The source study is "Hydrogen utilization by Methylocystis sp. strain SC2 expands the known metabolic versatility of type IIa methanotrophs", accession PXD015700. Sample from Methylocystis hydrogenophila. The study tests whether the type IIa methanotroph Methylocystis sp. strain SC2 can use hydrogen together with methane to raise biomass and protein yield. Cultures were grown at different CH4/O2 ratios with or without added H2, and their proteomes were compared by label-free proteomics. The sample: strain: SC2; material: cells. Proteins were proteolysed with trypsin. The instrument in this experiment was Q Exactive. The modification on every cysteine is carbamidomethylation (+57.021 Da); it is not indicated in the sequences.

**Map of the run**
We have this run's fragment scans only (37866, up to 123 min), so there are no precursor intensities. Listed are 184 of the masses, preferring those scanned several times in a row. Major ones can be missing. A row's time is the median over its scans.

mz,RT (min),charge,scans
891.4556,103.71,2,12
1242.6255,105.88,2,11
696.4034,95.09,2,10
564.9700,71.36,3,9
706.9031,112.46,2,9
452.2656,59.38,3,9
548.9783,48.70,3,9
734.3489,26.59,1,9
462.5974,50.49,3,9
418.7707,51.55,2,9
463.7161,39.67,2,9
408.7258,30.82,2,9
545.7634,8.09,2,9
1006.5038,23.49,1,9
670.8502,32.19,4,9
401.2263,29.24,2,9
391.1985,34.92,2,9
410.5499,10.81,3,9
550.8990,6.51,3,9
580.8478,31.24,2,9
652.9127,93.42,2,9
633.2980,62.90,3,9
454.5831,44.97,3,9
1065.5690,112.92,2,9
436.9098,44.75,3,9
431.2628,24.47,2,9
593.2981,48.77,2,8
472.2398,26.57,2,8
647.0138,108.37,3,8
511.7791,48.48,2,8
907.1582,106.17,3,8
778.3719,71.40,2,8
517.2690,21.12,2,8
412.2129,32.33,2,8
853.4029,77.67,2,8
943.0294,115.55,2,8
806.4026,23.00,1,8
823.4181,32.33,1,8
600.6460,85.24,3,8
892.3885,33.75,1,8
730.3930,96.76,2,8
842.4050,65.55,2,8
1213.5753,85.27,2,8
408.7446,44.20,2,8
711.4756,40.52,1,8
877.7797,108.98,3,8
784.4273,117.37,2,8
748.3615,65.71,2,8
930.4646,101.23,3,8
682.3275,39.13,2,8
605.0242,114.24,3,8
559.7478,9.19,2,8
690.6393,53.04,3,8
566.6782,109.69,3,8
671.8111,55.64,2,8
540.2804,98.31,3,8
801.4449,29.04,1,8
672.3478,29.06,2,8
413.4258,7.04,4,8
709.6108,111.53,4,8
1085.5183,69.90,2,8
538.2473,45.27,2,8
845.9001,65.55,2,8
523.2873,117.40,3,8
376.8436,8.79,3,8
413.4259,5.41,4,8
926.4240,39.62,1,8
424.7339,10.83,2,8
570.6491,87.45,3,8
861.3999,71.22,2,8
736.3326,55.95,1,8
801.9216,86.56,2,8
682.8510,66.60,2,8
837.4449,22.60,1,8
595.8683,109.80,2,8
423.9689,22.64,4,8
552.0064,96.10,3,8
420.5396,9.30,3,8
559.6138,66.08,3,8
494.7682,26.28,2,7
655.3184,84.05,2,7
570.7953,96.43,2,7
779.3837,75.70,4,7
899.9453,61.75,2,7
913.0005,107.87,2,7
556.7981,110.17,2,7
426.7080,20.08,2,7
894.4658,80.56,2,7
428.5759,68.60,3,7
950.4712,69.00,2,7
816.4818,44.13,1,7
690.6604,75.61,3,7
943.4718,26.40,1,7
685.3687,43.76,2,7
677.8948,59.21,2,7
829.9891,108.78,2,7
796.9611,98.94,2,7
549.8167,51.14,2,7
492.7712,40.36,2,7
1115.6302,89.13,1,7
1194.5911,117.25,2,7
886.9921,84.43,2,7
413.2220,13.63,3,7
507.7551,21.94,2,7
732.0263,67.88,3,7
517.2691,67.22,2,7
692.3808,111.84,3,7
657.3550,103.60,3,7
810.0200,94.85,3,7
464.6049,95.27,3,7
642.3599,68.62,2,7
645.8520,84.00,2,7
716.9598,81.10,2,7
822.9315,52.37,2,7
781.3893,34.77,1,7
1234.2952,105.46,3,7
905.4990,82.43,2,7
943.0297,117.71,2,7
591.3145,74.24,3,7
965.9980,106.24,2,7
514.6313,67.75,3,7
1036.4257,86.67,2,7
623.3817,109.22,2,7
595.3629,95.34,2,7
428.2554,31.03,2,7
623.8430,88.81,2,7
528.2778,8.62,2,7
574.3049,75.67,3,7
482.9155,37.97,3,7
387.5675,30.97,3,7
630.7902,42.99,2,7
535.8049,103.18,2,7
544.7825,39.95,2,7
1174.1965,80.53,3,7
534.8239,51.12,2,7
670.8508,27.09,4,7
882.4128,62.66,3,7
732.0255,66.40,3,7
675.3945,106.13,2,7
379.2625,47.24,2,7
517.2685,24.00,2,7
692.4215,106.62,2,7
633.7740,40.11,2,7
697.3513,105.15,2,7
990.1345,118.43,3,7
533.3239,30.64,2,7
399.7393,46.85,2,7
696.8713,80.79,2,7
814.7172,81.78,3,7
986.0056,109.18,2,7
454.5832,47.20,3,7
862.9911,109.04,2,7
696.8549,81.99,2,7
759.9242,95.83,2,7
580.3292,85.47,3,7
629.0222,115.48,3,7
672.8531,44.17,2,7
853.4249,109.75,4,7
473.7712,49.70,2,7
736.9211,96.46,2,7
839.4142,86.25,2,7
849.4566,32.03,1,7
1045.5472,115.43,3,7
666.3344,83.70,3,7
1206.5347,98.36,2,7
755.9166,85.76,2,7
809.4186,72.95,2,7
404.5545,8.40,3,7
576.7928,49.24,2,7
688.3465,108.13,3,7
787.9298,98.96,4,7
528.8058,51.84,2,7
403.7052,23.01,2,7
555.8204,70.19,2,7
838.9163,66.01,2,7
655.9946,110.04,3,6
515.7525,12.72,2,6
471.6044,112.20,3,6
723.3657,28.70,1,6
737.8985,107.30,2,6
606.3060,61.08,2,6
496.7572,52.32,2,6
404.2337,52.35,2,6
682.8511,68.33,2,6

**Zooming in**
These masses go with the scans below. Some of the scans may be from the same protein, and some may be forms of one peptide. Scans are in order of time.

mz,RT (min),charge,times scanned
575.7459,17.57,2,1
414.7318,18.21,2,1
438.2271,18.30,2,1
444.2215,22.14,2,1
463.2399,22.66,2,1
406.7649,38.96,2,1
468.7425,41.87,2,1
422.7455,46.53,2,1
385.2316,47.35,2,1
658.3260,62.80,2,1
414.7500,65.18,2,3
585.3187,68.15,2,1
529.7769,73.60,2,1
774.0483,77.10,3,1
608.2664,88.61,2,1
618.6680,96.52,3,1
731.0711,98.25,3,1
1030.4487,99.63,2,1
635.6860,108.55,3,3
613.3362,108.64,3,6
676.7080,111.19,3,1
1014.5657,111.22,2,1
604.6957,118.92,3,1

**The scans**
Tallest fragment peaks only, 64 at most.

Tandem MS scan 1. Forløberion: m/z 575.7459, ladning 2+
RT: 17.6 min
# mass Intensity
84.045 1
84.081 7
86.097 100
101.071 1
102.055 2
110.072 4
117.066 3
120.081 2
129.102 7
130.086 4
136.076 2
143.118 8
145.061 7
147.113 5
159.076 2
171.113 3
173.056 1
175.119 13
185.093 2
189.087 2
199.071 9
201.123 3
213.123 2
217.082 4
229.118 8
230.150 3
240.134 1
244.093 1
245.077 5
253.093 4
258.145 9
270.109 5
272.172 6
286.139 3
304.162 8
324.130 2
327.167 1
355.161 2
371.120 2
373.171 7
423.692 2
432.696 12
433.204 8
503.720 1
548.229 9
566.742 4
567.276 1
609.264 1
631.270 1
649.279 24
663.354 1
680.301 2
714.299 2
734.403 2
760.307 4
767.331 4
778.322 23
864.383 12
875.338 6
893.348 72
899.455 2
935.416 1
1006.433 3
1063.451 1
Call: SGIDETDEER, probability 99%
From: exopolyphosphatase (ppx, A0ABX6EHZ0, Methylocystis rosea)
Assigned peaks: 86.097 [imm(L/I)]; 893.348 [y7]; 649.279 [y5]; 778.322 [y6]; 175.119 [y1]; 258.145 [b3]; 548.229 [y4]; 199.071 [int(TD-18)]; 304.162 [y2]; 433.204 [y3]; 229.118 [int(ID)]; 143.118 [int(GI-28)]; 373.171 [b4]; 145.061 [b2]; 875.338 [y7-18]; 245.077 [int(DE)]; 760.307 [y6-18]; 217.082 [int(TD)]; 566.742 [p-18^2]; 230.150 [a3]; 1006.433 [y8]; 286.139 [int(GID)]; 201.123 [int(ID-28)]; 171.113 [int(GI)]; 117.066 [a2]; 355.161 [b4-18]; 102.055 [imm(E)]; 189.087 [int(TD-28)]; 240.134 [b3-18]; 503.720 [y8^2]; 84.045 [imm(E-18)]; 631.270 [y5-18]; 1063.451 [y9]

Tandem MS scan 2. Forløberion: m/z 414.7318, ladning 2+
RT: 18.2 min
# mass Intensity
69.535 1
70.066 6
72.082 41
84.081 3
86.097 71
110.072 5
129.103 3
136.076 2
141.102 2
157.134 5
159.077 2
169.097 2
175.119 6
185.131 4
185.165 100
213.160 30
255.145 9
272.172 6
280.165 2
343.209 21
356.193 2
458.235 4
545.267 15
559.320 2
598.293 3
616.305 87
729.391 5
Call: VIASDAPR, probability 99%
From: Alpha-2-macroglobulin family protein (F7D13_12445, A0ABX6EJY4, Methylocystis rosea)
Assigned peaks: 185.165 [a2]; 616.305 [y6]; 86.097 [imm(L/I)]; 72.082 [imm(V)]; 213.160 [b2]; 343.209 [y3]; 545.267 [y5]; 255.145 [y2-17]; 70.066 [imm(P)]; 175.119 [y1]; 272.172 [y2]; 157.134 [int(IA-28)]; 729.391 [y7]; 458.235 [y4]; 185.131 [int(IA)]; 598.293 [y6-18]; 159.077 [int(AS)]; 141.102 [int(AP-28)]; 169.097 [int(AP)]; 356.193 [y7-18^2]

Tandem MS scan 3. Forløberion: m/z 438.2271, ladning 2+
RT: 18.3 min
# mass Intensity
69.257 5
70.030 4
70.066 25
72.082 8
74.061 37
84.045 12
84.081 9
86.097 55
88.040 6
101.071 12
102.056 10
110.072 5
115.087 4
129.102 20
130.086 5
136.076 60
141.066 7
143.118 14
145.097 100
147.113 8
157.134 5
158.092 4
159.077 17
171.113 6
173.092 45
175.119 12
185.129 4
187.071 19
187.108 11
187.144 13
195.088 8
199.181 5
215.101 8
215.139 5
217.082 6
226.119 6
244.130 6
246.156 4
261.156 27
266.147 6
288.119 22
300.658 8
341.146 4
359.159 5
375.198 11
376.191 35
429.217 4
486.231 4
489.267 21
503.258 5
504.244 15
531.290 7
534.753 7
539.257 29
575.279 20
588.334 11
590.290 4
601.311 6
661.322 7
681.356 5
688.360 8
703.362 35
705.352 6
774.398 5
Call: not identified

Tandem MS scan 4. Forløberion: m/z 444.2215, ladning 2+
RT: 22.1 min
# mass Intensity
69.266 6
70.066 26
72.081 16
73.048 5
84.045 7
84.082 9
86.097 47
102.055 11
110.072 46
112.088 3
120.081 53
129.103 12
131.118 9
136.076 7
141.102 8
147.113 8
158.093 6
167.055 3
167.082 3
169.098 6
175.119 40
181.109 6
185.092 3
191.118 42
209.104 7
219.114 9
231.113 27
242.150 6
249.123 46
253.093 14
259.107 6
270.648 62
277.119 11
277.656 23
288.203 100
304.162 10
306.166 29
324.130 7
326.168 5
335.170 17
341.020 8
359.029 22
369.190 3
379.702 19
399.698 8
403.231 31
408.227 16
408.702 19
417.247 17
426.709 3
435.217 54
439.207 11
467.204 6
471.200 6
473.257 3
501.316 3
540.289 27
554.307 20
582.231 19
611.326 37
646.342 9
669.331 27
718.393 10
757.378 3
Call: EFAHDIR, probability 98%
From: Adenosine kinase (F7D13_08790, A0ABX6EHK6, Methylocystis rosea)
Assigned peaks: 288.203 [y2]; 270.648 [y4^2]; 435.217 [p-18^2]; 120.081 [imm(F)]; 86.097 [imm(L/I)]; 249.123 [a2]; 110.072 [imm(H)]; 191.118 [int(FA-28)]; 175.119 [y1]; 611.326 [y5]; 403.231 [y3]; 306.166 [y5^2]; 540.289 [y4]; 582.231 [b5-18]; 379.702 [y6^2]; 253.093 [int(HD)]; 102.055 [a1]; 277.119 [b2]; 219.114 [int(FA)]; 84.045 [imm(E-18)]; 209.104 [int(AH)]; 324.130 [int(AHD)]; 471.200 [int(FAHD)]; 467.204 [b4-18]; 158.093 [y1-17]; 181.109 [int(AH-28)]; 259.107 [b2-18]; 112.088 [imm(R-17)]

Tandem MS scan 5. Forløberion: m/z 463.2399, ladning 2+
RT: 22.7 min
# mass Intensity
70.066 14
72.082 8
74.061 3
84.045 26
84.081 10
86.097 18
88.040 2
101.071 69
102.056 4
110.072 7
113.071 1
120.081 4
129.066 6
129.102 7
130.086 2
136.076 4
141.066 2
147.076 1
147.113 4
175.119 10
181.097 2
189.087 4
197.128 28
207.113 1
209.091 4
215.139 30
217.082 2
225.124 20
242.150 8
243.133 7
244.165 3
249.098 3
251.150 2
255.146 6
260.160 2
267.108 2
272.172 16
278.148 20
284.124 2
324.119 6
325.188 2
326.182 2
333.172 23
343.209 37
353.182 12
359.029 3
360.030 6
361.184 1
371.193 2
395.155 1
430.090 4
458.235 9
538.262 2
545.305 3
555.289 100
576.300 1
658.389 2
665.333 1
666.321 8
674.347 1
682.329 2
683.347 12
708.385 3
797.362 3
Call: ELQPDAPR, probability 99%
From: Alpha-2-macroglobulin family protein (F7D13_12445, A0ABX6EJY4, Methylocystis rosea)
Assigned peaks: 555.289 [y5]; 101.071 [imm(Q)]; 343.209 [y3]; 215.139 [a2]; 84.045 [imm(E-18)]; 333.172 [y6-18^2]; 225.124 [b2-18]; 278.148 [y5^2]; 86.097 [imm(L/I)]; 272.172 [y2]; 70.066 [imm(P)]; 353.182 [b3-18]; 683.347 [y6]; 175.119 [y1]; 458.235 [y4]; 242.150 [int(LQ)]; 666.321 [y6-17]; 243.133 [b2]; 255.146 [y2-17]; 102.056 [a1]; 538.262 [y5-17]; 284.124 [int(PDA)]; 371.193 [b3]; 88.040 [imm(D)]; 326.182 [y3-17]; 665.333 [y6-18]

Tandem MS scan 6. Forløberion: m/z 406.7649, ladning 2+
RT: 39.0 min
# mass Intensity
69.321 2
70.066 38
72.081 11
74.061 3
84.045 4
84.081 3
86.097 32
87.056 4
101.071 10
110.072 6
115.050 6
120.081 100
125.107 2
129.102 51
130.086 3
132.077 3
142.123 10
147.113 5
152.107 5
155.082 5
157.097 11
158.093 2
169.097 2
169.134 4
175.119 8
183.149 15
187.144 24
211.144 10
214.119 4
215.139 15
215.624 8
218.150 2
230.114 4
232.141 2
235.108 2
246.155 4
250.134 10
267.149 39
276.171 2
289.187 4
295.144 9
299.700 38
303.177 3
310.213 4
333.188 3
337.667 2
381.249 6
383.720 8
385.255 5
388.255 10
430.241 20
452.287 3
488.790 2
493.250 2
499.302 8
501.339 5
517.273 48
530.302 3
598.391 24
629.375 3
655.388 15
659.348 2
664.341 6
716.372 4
Call: LTPIVAAK, probability 99%
From: Alpha-2-macroglobulin family protein (F7D13_12445, A0ABX6EJY4, Methylocystis rosea)
Assigned peaks: 129.102 [y1-18]; 299.700 [y6^2]; 70.066 [imm(P)]; 86.097 [imm(L/I)]; 598.391 [y6]; 187.144 [a2]; 215.139 [b2]; 72.081 [imm(V)]; 388.255 [y4]; 381.249 [int(PIVA)]; 147.113 [y1]; 501.339 [y5]; 289.187 [y3]; 310.213 [int(PIV)]; 74.061 [imm(T)]; 84.081 [imm(K-17)]; 452.287 [int(PIVAA)]; 130.086 [y1-17]; 218.150 [y2]

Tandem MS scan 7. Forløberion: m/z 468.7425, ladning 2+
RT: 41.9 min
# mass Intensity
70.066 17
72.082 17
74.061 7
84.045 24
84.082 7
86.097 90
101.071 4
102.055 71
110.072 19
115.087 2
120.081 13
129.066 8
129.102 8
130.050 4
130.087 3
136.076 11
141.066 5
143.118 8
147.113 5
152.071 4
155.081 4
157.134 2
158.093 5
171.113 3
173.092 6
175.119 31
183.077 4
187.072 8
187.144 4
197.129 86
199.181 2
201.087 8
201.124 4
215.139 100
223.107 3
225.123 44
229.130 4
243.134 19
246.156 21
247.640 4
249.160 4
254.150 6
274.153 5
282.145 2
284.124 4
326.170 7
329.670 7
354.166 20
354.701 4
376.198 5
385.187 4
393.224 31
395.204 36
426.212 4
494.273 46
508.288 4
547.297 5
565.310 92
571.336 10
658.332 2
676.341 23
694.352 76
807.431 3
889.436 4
Call: ELEATFAR, probability 99%
From: exopolyphosphatase (ppx, A0ABX6EHZ0, Methylocystis rosea)
Assigned peaks: 215.139 [a2]; 565.310 [y5]; 86.097 [imm(L/I)]; 694.352 [y6]; 102.055 [a1]; 494.273 [y4]; 225.123 [b2-18]; 175.119 [y1]; 393.224 [y3]; 84.045 [imm(E-18)]; 676.341 [y6-18]; 246.156 [y2]; 354.166 [b3-18]; 243.134 [b2]; 120.081 [imm(F)]; 201.087 [int(EA)]; 74.061 [imm(T)]; 173.092 [int(AT)]; 274.153 [y5-18^2]; 158.093 [y1-17]; 376.198 [y3-17]; 547.297 [y5-18]; 155.081 [int(AT-18)]; 183.077 [int(EA-18)]; 247.640 [y4^2]; 229.130 [y2-17]; 807.431 [y7]

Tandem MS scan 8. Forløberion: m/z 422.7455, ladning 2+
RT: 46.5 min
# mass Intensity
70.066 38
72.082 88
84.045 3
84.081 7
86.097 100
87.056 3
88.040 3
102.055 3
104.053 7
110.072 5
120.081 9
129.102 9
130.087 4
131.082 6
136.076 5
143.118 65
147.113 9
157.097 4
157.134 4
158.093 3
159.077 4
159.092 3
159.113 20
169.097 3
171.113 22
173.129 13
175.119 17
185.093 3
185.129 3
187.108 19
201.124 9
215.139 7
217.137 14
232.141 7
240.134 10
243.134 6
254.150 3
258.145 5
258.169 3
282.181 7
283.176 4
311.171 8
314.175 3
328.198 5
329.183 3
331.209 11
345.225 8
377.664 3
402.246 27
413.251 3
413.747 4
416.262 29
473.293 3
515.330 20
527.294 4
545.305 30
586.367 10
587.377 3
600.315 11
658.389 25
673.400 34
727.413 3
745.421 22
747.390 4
Call: VSLEAIGR, probability 99%
From: Alpha-2-macroglobulin family protein (F7D13_12445, A0ABX6EJY4, Methylocystis rosea)
Assigned peaks: 86.097 [imm(L/I)]; 72.082 [imm(V)]; 545.305 [y5]; 416.262 [y4]; 658.389 [y6]; 745.421 [y7]; 159.113 [a2]; 187.108 [b2]; 175.119 [y1]; 173.129 [int(SL-28)]; 201.124 [int(SL)]; 345.225 [y3]; 215.139 [int(LE-28)]; 232.141 [y2]; 282.181 [b3-18]; 243.134 [int(LE)]; 328.198 [y3-17]; 157.134 [int(AI-28)]; 413.747 [p-18^2]; 527.294 [y5-18]; 169.097 [b2-18]; 727.413 [y7-18]; 84.045 [imm(E-18)]; 158.093 [y1-17]; 185.129 [int(AI)]; 102.055 [imm(E)]
Probable second peptide in the scan: GLSAIAGVR [z=2] - 171.113 [b2]; 258.145 [b3]; 329.183 [b4]; 331.209 [y3]; 402.246 [y4]; 515.330 [y5]; 586.367 [y6]; 673.400 [y7]

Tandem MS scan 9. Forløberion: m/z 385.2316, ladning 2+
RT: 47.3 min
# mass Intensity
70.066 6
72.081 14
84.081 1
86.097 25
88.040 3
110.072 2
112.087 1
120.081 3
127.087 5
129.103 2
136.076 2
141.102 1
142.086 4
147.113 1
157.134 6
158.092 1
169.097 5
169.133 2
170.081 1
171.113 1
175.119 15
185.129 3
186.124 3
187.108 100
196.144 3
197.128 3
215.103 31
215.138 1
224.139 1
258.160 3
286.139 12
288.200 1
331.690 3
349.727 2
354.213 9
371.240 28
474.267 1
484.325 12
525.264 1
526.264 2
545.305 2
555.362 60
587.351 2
Call: DVALPVR, probability 85%
From: a variant or close relative of Alpha-2-macroglobulin family protein (F7D13_12445, A0ABX6EJY4, Methylocystis rosea)
Assigned peaks: 187.108 [a2]; 555.362 [y5]; 215.103 [b2]; 371.240 [y3]; 86.097 [imm(L/I)]; 175.119 [y1]; 72.081 [imm(V)]; 286.139 [b3]; 484.325 [y4]; 354.213 [y3-17]; 157.134 [int(AL-28)]; 70.066 [imm(P)]; 185.129 [int(AL)]; 197.128 [int(PV)]; 88.040 [a1]; 169.133 [int(PV-28)]; 158.092 [y1-17]; 171.113 [int(VA)]; 112.087 [imm(R-17)]

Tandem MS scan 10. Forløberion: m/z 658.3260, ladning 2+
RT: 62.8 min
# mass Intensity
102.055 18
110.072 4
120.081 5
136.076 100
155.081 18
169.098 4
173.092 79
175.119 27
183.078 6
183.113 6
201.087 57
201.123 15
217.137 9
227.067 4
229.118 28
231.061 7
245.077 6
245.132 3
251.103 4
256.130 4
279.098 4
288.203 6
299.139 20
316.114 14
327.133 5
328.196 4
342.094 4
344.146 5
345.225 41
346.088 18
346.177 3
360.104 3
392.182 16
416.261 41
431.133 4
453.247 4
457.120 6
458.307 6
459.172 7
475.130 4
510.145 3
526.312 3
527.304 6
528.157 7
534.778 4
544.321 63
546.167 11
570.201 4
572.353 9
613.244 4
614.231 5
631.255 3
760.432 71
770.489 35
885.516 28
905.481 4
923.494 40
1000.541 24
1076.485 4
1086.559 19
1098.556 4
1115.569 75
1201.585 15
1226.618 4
Call: AEDDDLLQAGLR, probability 99%
From: Adenosine kinase (F7D13_08790, A0ABX6EHK6, Methylocystis rosea)
Assigned peaks: 173.092 [a2]; 1115.569 [y10]; 544.321 [y5]; 201.087 [b2]; 345.225 [y3]; 416.261 [y4]; 770.489 [y7]; 885.516 [y8]; 175.119 [y1]; 1000.541 [y9]; 102.055 [imm(E)]; 346.088 [int(DDD)]; 316.114 [b3]; 546.167 [b5]; 459.172 [int(DDDL)]; 528.157 [b5-18]; 231.061 [int(DD)]; 288.203 [y2]; 183.078 [b2-18]; 245.077 [int(ED)]; 344.146 [int(DDL)]; 475.130 [int(EDDD)]; 342.094 [int(EDD-18)]; 227.067 [int(ED-18)]; 328.196 [y3-17]; 360.104 [int(EDD)]
Probable second peptide in the scan: LDYYTSNIGLR [z=2] - 229.118 [b2]; 392.182 [b3]; 458.307 [y4]; 572.353 [y5]; 760.432 [y7]; 923.494 [y8]; 1086.559 [y9]; 1201.585 [y10]

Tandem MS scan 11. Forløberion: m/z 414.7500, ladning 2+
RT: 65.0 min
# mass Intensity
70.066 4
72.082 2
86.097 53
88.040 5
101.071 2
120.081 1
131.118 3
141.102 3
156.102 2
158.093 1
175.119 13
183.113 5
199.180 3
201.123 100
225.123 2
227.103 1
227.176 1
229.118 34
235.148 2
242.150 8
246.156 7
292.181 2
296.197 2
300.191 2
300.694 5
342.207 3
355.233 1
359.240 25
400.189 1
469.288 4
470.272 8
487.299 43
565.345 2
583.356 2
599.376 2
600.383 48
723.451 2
Call: DLLQLAR, probability 99%
From: Adenosine kinase (F7D13_08790, A0ABX6EHK6, Methylocystis rosea)
Assigned peaks: 201.123 [a2]; 86.097 [imm(L/I)]; 600.383 [y5]; 487.299 [y4]; 229.118 [b2]; 359.240 [y3]; 175.119 [y1]; 242.150 [int(LQ)]; 470.272 [y4-17]; 246.156 [y2]; 88.040 [a1]; 300.694 [y5^2]; 469.288 [y4-18]; 199.180 [int(LL-28)]; 292.181 [y5-17^2]; 101.071 [imm(Q)]; 355.233 [int(LLQ)]; 158.093 [y1-17]; 227.176 [int(LL)]

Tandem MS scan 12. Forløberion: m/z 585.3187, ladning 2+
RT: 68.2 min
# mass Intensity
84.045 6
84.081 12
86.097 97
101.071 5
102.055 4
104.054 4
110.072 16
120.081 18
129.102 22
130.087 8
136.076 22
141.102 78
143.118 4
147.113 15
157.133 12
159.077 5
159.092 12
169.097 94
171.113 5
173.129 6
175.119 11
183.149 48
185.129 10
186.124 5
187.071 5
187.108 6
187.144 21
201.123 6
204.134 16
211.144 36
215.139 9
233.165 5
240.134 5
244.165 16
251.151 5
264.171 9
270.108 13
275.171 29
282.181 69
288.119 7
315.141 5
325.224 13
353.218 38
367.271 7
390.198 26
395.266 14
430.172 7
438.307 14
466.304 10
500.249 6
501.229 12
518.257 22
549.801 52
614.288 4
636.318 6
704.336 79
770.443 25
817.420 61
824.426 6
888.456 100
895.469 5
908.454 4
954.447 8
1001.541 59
Call: APLALWQDAGK, probability 99%
From: Alpha-2-macroglobulin family protein (F7D13_12445, A0ABX6EJY4, Methylocystis rosea)
Assigned peaks: 888.456 [y8]; 86.097 [imm(L/I)]; 169.097 [b2]; 704.336 [y6]; 141.102 [a2]; 282.181 [b3]; 817.420 [y7]; 1001.541 [y9]; 549.801 [y10^2]; 183.149 [int(PL-28)]; 353.218 [b4]; 211.144 [int(PL)]; 275.171 [y3]; 390.198 [y4]; 518.257 [y5]; 129.102 [y1-18]; 204.134 [y2]; 147.113 [y1]; 438.307 [a5]; 395.266 [int(PLAL)]; 325.224 [a4]; 159.092 [imm(W)]; 501.229 [y5-17]; 84.081 [imm(K-17)]; 157.133 [int(LA-28)]; 185.129 [int(LA)]; 466.304 [b5]; 264.171 [b3-18]; 130.087 [y1-17]; 430.172 [int(WQD)]; 187.108 [y2-17]; 84.045 [imm(Q-17)]; 500.249 [y5-18]; 187.071 [int(DA)]; 101.071 [imm(Q)]; 186.124 [y2-18]; 895.469 [b8]; 159.077 [int(DA-28)]

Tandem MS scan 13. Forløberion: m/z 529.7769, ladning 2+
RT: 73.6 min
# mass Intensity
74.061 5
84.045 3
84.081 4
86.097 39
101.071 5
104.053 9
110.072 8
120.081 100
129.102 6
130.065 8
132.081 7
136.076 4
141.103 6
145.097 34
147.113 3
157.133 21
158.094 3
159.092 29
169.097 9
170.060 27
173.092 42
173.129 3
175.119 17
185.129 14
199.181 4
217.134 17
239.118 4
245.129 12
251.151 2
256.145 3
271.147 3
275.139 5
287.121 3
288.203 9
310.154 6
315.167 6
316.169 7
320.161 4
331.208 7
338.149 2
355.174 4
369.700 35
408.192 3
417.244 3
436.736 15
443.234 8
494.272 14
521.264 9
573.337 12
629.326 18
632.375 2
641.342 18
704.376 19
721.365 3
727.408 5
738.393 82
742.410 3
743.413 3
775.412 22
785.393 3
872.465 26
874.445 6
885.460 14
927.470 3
Call: WPAMGVELR, probability 99%
From: ChbG/HpnK family deacetylase (F7D13_12050, A0ABX6EIX8, Methylocystis rosea)
Assigned peaks: 86.097 [imm(L/I)]; 159.092 [imm(W)]; 872.465 [y8]; 775.412 [y7]; 704.376 [y6]; 175.119 [y1]; 436.736 [y8^2]; 573.337 [y5]; 288.203 [y2]; 521.264 [p-17^2]; 104.053 [imm(M)]; 355.174 [b3]; 158.094 [y1-17]; 256.145 [a2]; 84.045 [imm(E-18)]; 417.244 [y3]

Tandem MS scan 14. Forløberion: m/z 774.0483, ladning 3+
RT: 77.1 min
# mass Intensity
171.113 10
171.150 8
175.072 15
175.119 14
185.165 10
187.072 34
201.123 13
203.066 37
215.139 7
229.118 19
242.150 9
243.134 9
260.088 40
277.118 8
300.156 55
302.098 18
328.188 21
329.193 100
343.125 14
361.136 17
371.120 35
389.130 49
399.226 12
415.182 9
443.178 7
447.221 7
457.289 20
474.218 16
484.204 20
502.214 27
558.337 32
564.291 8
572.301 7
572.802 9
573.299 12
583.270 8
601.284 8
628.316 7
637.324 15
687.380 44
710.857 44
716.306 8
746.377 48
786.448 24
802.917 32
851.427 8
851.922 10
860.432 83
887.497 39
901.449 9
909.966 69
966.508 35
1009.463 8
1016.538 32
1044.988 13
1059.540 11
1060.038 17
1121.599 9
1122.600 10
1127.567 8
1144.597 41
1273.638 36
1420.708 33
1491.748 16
Call: SDGELVDLAFEQETVETKPGR, probability 99%
From: Alpha-2-macroglobulin family protein (F7D13_12445, A0ABX6EJY4, Methylocystis rosea)
Assigned peaks: 329.193 [y3]; 860.432 [y15^2]; 909.966 [y16^2]; 300.156 [int(GEL)]; 389.130 [b4]; 746.377 [y13^2]; 687.380 [y6]; 710.857 [y12^2]; 1144.597 [y10]; 260.088 [b3]; 887.497 [y8]; 203.066 [b2]; 1273.638 [y11]; 371.120 [b4-18]; 966.508 [y17^2]; 187.072 [int(GE)]; 1420.708 [y12]; 802.917 [y14^2]; 1016.538 [y9]; 558.337 [y5]; 502.214 [b5]; 786.448 [y7]; 328.188 [int(LVD)]; 484.204 [b5-18]; 457.289 [y4]; 229.118 [int(DL)]; 302.098 [int(DGE)]; 1060.038 [y19^2 M+1]; 361.136 [a4]; 1491.748 [y13]; 474.218 [a5]; 175.072 [a2]; 637.324 [y11^2]; 175.119 [y1]; 201.123 [int(TV)]; 573.299 [y10^2 M+1]; 399.226 [int(GELV)]; 1059.540 [y19^2]; 851.922 [y15-17^2]; 415.182 [int(DGEL)]; 572.802 [y10^2]; 901.449 [y16-17^2]; 243.134 [int(EL)]; 564.291 [y10-17^2]; 601.284 [b6]; 277.118 [int(FE)]; 583.270 [b6-18]; 851.427 [y15-18^2]; 716.306 [b7]; 1127.567 [y10-17]; 447.221 [int(DLAF)]; 215.139 [int(EL-28)]; 628.316 [y11-18^2]

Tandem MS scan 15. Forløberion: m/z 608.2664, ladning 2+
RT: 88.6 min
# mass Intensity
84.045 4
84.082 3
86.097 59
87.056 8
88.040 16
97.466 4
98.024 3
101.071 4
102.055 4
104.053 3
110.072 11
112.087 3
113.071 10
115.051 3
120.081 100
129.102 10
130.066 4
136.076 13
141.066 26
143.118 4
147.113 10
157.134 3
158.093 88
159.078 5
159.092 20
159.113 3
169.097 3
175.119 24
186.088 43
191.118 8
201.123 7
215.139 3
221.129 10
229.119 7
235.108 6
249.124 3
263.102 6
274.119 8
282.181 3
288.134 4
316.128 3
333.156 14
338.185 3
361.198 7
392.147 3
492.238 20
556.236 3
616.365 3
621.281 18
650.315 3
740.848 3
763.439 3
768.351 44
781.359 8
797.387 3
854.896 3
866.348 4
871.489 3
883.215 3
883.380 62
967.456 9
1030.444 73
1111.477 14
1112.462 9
Call: NAFDFEMWR, probability 99%
From: Enoyl-CoA hydratase (F7D13_03910, A0ABX6EH05, Methylocystis rosea)
Assigned peaks: 120.081 [imm(F)]; 158.093 [a2]; 1030.444 [y7]; 883.380 [y6]; 768.351 [y5]; 186.088 [b2]; 175.119 [y1]; 492.238 [y3]; 159.092 [imm(W)]; 621.281 [y4]; 88.040 [imm(D)]; 333.156 [b3]; 87.056 [a1]; 361.198 [y2]; 263.102 [int(FD)]; 235.108 [int(FD-28)]; 84.045 [imm(E-18)]; 102.055 [imm(E)]; 866.348 [y6-17]; 104.053 [imm(M)]; 112.087 [imm(R-17)]; 392.147 [int(DFE)]; 316.128 [b3-17]

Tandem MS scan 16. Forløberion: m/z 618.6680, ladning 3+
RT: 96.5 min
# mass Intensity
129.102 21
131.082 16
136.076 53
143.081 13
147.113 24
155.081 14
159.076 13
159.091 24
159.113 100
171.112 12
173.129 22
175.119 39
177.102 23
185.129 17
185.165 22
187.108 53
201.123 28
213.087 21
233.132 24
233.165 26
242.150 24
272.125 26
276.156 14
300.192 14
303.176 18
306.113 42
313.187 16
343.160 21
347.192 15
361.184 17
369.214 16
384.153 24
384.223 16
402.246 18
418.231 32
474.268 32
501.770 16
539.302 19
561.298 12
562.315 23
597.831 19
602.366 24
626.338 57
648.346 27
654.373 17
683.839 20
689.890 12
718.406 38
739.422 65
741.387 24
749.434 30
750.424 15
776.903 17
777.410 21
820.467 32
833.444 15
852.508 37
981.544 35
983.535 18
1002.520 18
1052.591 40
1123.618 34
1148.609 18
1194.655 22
Call: SAM[Oxidation]LGALAAAEIISHVGAR, probability 99%
From: Adenosine kinase (F7D13_08790, A0ABX6EHK6, Methylocystis rosea)
Assigned peaks: 739.422 [y7]; 626.338 [y6]; 306.113 [b3]; 1052.591 [y10]; 175.119 [y1]; 718.406 [y15^2]; 852.508 [y8]; 981.544 [y9]; 1123.618 [y11]; 272.125 [int(AAE)]; 242.150 [int(LGA)]; 562.315 [y11^2]; 1194.655 [y12]; 343.160 [int(AAAE)]; 597.831 [y12^2]; 539.302 [y5]; 303.176 [y3]; 402.246 [y4]; 654.373 [y13^2]; 131.082 [a2]; 313.187 [int(GALA)]; 159.076 [b2]; 689.890 [y14^2]

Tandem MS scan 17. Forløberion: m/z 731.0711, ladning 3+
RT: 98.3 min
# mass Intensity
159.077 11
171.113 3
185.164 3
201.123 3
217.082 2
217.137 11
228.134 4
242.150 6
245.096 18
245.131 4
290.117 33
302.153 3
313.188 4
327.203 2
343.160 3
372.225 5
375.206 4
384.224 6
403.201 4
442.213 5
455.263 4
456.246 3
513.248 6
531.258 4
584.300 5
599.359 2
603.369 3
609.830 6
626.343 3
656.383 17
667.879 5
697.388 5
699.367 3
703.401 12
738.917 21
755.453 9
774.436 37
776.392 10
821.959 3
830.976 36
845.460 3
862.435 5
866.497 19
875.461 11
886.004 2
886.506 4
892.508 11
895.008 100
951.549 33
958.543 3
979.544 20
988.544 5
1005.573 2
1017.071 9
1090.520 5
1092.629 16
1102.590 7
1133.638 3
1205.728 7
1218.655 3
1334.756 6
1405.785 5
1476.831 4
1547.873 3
Call: SAMLGALAAAEIISHVGARPQK, probability 99%
From: Adenosine kinase (F7D13_08790, A0ABX6EHK6, Methylocystis rosea)
Assigned peaks: 895.008 [y18^2]; 774.436 [y15^2]; 830.976 [y16^2]; 951.549 [y19^2]; 290.117 [b3]; 738.917 [y14^2]; 979.544 [y9]; 866.497 [y17^2]; 656.383 [y6]; 1092.629 [y10]; 703.401 [y13^2]; 159.077 [b2]; 217.137 [int(ML-28)]; 892.508 [y8]; 755.453 [y7]; 1017.071 [y20^2]; 1334.756 [y12]; 242.150 [int(LGA)]; 513.248 [b6-18]; 372.225 [y3]; 1405.785 [y13]; 667.879 [y12^2]; 442.213 [b5-18]; 531.258 [b6]; 245.131 [int(ML)]; 313.188 [int(GALA)]; 228.134 [int(VGA)]; 403.201 [b4]; 886.506 [y18-18^2 M+1]; 375.206 [a4]; 1476.831 [y14]; 171.113 [int(LG)]; 201.123 [int(IS)]; 343.160 [int(AAAE)]; 302.153 [int(MLG)]; 1547.873 [y15]; 599.359 [y5]; 886.004 [y18-18^2]; 327.203 [int(ALAA)]

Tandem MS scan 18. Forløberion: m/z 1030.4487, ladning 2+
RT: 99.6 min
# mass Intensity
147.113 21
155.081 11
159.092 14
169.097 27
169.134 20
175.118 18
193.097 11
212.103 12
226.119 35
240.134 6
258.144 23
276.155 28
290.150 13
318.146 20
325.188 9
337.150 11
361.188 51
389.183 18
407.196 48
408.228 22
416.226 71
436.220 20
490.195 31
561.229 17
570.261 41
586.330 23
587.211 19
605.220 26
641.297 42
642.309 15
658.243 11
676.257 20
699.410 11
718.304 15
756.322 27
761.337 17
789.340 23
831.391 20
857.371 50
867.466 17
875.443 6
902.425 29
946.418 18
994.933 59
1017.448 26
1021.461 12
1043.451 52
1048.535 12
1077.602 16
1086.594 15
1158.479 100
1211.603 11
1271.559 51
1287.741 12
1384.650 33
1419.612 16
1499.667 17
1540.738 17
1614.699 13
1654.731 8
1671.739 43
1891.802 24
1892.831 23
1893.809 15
Call: APGYGDDLIDWTDAYMEK, probability 99%
From: exopolyphosphatase (ppx, A0ABX6EHZ0, Methylocystis rosea)
Assigned peaks: 1158.479 [y9]; 994.933 [y17^2]; 1043.451 [y8]; 361.188 [a4]; 1271.559 [y10]; 857.371 [y7]; 407.196 [y3]; 641.297 [y5]; 570.261 [y4]; 226.119 [b3]; 1384.650 [y11]; 490.195 [int(PGYGD)]; 902.425 [b9]; 276.155 [y2]; 756.322 [y6]; 169.097 [b2]; 1017.448 [b10]; 605.220 [int(PGYGDD)]; 1891.802 [y16]; 789.340 [b8]; 258.144 [y2-18]; 147.113 [y1]; 676.257 [b7]; 318.146 [int(PGY)]; 389.183 [b4]; 561.229 [b6]; 1499.667 [y12]; 1419.612 [b13]; 159.092 [imm(W)]; 1614.699 [y13]; 658.243 [b7-18]; 155.081 [int(PG)]

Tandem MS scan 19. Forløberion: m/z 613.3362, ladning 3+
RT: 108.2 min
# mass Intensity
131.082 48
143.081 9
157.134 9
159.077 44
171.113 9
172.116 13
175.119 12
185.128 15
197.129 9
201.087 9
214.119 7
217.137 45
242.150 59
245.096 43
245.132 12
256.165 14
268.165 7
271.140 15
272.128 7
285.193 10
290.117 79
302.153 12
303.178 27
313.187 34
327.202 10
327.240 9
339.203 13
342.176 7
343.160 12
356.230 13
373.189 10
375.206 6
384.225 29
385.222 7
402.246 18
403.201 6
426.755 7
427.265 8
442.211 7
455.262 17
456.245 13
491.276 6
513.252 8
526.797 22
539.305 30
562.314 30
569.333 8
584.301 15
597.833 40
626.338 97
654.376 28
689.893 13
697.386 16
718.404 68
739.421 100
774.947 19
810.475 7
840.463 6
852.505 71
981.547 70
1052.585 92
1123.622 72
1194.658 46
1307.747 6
Against scan 16, this peptide measures about 16.00 Da lighter. The peaks in common include scan 16's y10, y11, y11^2, y12, y12^2, y13^2, y14^2 and y15^2. Moved by the same mass: scan 16's b3 to 290.117.
Call: SAMLGALAAAEIISHVGAR, probability 99%
From: Adenosine kinase (F7D13_08790, A0ABX6EHK6, Methylocystis rosea)
Assigned peaks: 739.421 [y7]; 626.338 [y6]; 1052.585 [y10]; 290.117 [b3]; 1123.622 [y11]; 852.505 [y8]; 981.547 [y9]; 718.404 [y15^2]; 242.150 [int(LGA)]; 131.082 [a2]; 1194.658 [y12]; 217.137 [int(ML-28)]; 159.077 [b2]; 597.833 [y12^2]; 313.187 [int(GALA)]; 562.314 [y11^2]; 539.305 [y5]; 654.376 [y13^2]; 303.178 [y3]; 526.797 [y10^2]; 774.947 [y16^2]; 402.246 [y4]; 185.128 [int(AL)]; 256.165 [int(ALA)]; 689.893 [y14^2]; 343.160 [int(AAAE)]; 175.119 [y1]; 245.132 [int(ML)]; 302.153 [int(MLG)]; 327.202 [int(ALAA)]; 373.189 [int(AMLG)]; 201.087 [int(AE)]; 157.134 [int(AL-28)]; 171.113 [int(LG)]; 143.081 [int(AA)]; 513.252 [b6-18]; 426.755 [y8^2]; 442.211 [b5-18]; 214.119 [int(AAA)]; 385.222 [y4-17]; 375.206 [a4]; 1307.747 [y13]; 840.463 [y17^2]; 403.201 [b4]; 491.276 [y9^2]

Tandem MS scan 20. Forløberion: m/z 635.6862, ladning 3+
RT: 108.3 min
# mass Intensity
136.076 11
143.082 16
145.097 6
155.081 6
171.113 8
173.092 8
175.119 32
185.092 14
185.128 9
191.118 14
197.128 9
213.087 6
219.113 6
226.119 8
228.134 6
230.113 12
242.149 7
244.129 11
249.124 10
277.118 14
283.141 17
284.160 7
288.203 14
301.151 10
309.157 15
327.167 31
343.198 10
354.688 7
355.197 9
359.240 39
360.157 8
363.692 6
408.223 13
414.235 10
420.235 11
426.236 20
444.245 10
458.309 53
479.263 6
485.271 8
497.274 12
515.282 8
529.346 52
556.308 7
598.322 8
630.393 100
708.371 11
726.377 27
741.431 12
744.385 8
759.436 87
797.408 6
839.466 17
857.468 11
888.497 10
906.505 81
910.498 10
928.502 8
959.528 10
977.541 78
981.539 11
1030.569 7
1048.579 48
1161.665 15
Call: unidentified

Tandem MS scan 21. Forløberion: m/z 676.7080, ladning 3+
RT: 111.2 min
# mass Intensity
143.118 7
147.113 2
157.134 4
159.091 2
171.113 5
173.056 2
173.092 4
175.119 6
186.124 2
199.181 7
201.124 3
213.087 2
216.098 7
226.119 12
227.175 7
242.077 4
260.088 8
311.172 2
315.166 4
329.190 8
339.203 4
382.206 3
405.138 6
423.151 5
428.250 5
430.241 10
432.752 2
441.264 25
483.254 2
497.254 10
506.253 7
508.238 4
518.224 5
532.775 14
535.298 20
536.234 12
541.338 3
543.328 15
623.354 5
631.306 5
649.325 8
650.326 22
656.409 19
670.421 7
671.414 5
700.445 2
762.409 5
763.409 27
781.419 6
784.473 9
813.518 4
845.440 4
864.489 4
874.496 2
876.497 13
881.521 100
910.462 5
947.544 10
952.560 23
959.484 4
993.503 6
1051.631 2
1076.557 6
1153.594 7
Call: DGSYLILTNVAPQLLTGPR, probability 99%
From: a variant or close relative of Alpha-2-macroglobulin family protein (F7D13_12445, A0ABX6EJY4, Methylocystis rosea)
Assigned peaks: 881.521 [y8]; 441.264 [y8^2]; 952.560 [y9]; 656.409 [y6]; 543.328 [y5]; 536.234 [b5]; 226.119 [int(PQ)]; 430.241 [y4]; 784.473 [y7]; 329.190 [y3]; 260.088 [b3]; 649.325 [b6]; 227.175 [int(LI)]; 199.181 [int(LI-28)]; 216.098 [int(TN)]; 143.118 [int(VA-28)]; 405.138 [b4-18]; 175.119 [y1]; 1076.557 [b10]; 631.306 [b6-18]; 518.224 [b5-18]; 171.113 [int(VA)]; 762.409 [b7]; 423.151 [b4]; 428.250 [int(LTNV)]; 315.166 [int(TNV)]; 845.440 [b8-18]; 242.077 [b3-18]; 959.484 [b9-18]; 508.238 [a5]; 864.489 [y8-17]; 339.203 [int(PQL)]; 382.206 [int(NVAP)]; 1051.631 [y10]; 173.056 [b2]; 432.752 [y8-17^2]

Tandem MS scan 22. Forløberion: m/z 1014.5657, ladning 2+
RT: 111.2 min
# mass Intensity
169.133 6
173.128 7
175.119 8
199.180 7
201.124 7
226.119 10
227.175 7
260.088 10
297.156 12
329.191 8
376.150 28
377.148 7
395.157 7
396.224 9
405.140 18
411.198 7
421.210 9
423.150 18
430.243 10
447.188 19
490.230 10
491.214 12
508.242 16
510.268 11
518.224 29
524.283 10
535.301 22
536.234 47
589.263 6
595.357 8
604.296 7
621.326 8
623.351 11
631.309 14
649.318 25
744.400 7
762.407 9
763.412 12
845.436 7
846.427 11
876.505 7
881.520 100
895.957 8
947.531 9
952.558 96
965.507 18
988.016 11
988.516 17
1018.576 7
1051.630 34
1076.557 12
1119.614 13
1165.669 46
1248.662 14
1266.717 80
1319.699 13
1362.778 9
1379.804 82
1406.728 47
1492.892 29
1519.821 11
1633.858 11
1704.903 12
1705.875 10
Same neutral mass as scan 21, at another charge and at about the same time. The peaks in common include scan 21's b7, b10, y1, y3, y4, y8, y9 and y10.
Call: DGSYLILTNVAPQLLTGPR, probability 90%
From: a variant or close relative of Alpha-2-macroglobulin family protein (F7D13_12445, A0ABX6EJY4, Methylocystis rosea)
Assigned peaks: 881.520 [y8]; 952.558 [y9]; 1379.804 [y13]; 1266.717 [y12]; 536.234 [b5]; 1165.669 [y11]; 1051.630 [y10]; 518.224 [b5-18]; 1492.892 [y14]; 649.318 [b6]; 423.150 [b4]; 405.140 [b4-18]; 508.242 [a5]; 631.309 [b6-18]; 1076.557 [b10]; 297.156 [int(APQ)]; 226.119 [int(PQ)]; 430.243 [y4]; 260.088 [b3]; 1362.778 [y13-17]; 762.407 [b7]; 396.224 [int(VAPQ)]; 421.210 [int(GSYL)]; 621.326 [a6]; 329.191 [y3]; 175.119 [y1]; 199.180 [int(LI-28)]; 744.400 [b7-18]; 395.157 [a4]; 845.436 [b8-18]; 876.505 [y16-17^2]; 227.175 [int(LI)]

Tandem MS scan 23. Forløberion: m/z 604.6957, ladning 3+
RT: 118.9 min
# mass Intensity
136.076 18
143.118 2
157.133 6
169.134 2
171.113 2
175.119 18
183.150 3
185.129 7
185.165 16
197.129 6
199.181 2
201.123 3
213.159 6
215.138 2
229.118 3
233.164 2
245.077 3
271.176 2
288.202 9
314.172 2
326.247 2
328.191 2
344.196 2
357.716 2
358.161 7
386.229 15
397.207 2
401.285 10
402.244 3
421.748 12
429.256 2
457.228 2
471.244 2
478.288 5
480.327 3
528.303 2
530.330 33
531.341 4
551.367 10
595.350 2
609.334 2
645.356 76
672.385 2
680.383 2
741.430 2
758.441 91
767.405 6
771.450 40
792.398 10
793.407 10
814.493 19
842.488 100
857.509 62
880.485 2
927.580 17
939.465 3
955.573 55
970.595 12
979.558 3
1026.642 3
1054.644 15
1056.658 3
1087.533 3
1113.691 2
Call: RPLLAYGAIVLDEIIR, probability 99%
From: exopolyphosphatase (ppx, A0ABX6EHZ0, Methylocystis rosea)
Assigned peaks: 842.488 [b8]; 758.441 [y6]; 645.356 [y5]; 857.509 [y7]; 955.573 [b9]; 771.450 [b7]; 530.330 [y4]; 814.493 [a8]; 136.076 [imm(Y)]; 175.119 [y1]; 927.580 [a9]; 185.165 [int(IV-28)]; 386.229 [b7^2]; 1054.644 [b10]; 970.595 [y8]; 421.748 [b8^2]; 401.285 [y3]; 551.367 [b5]; 288.202 [y2]; 358.161 [int(LDE)]; 185.129 [int(LA)]; 213.159 [int(IV)]; 157.133 [int(LA-28)]; 478.288 [b9^2]; 1026.642 [a10]; 229.118 [int(LD)]; 201.123 [int(LD-28)]; 480.327 [b4]; 245.077 [int(DE)]; 457.228 [int(VLDE)]; 471.244 [int(LDEI)]; 271.176 [y2-17]; 357.716 [b6^2]; 429.256 [y7^2]

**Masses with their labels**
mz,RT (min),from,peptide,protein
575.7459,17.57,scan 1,SGIDETDEER,ppx
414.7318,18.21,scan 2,VIASDAPR,Alpha-2-macroglobulin family protein (A0ABX6EJY4)
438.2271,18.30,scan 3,unknown,-
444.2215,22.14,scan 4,EFAHDIR,Adenosine kinase (A0ABX6EHK6)
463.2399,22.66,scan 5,ELQPDAPR,Alpha-2-macroglobulin family protein (A0ABX6EJY4)
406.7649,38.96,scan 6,LTPIVAAK,Alpha-2-macroglobulin family protein (A0ABX6EJY4)
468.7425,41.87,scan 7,ELEATFAR,ppx
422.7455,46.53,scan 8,VSLEAIGR,Alpha-2-macroglobulin family protein (A0ABX6EJY4)
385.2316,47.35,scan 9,DVALPVR,a variant or close relative of Alpha-2-macroglobulin family protein (A0ABX6EJY4)
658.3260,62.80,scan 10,AEDDDLLQAGLR,Adenosine kinase (A0ABX6EHK6)
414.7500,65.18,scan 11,DLLQLAR,Adenosine kinase (A0ABX6EHK6)
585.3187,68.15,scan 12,APLALWQDAGK,Alpha-2-macroglobulin family protein (A0ABX6EJY4)
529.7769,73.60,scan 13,WPAMGVELR,ChbG/HpnK family deacetylase (A0ABX6EIX8)
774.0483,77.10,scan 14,SDGELVDLAFEQETVETKPGR,Alpha-2-macroglobulin family protein (A0ABX6EJY4)
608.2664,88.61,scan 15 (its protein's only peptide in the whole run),NAFDFEMWR,Enoyl-CoA hydratase (A0ABX6EH05) (rests on one peptide)
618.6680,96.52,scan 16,SAM[Oxidation]LGALAAAEIISHVGAR,Adenosine kinase (A0ABX6EHK6)
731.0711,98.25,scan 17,SAMLGALAAAEIISHVGARPQK,Adenosine kinase (A0ABX6EHK6)
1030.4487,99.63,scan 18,APGYGDDLIDWTDAYMEK,ppx
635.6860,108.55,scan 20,unknown,-
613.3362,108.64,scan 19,SAMLGALAAAEIISHVGAR,Adenosine kinase (A0ABX6EHK6)
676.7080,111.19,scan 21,DGSYLILTNVAPQLLTGPR,a variant or close relative of Alpha-2-macroglobulin family protein (A0ABX6EJY4)
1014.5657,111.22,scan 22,DGSYLILTNVAPQLLTGPR,a variant or close relative of Alpha-2-macroglobulin family protein (A0ABX6EJY4)
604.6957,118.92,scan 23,RPLLAYGAIVLDEIIR,ppx

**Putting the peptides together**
- Scans 1, 7, 18 and 23: 4 peptides of exopolyphosphatase (ppx, A0ABX6EHZ0, Methylocystis rosea). These scans cover residues 272-287 and 326-361 of its 508 residues.
- Scans 2, 5, 6, 8, 9, 12, 14, 21 and 22: 8 peptides of Alpha-2-macroglobulin family protein (F7D13_12445, A0ABX6EJY4, Methylocystis rosea) or of its close relatives.
- Scans 4, 10, 11, 16, 17 and 19: 5 peptides of Adenosine kinase (F7D13_08790, A0ABX6EHK6, Methylocystis rosea). These scans cover residues 21-32, 90-96 and 299-327 of its 333 residues.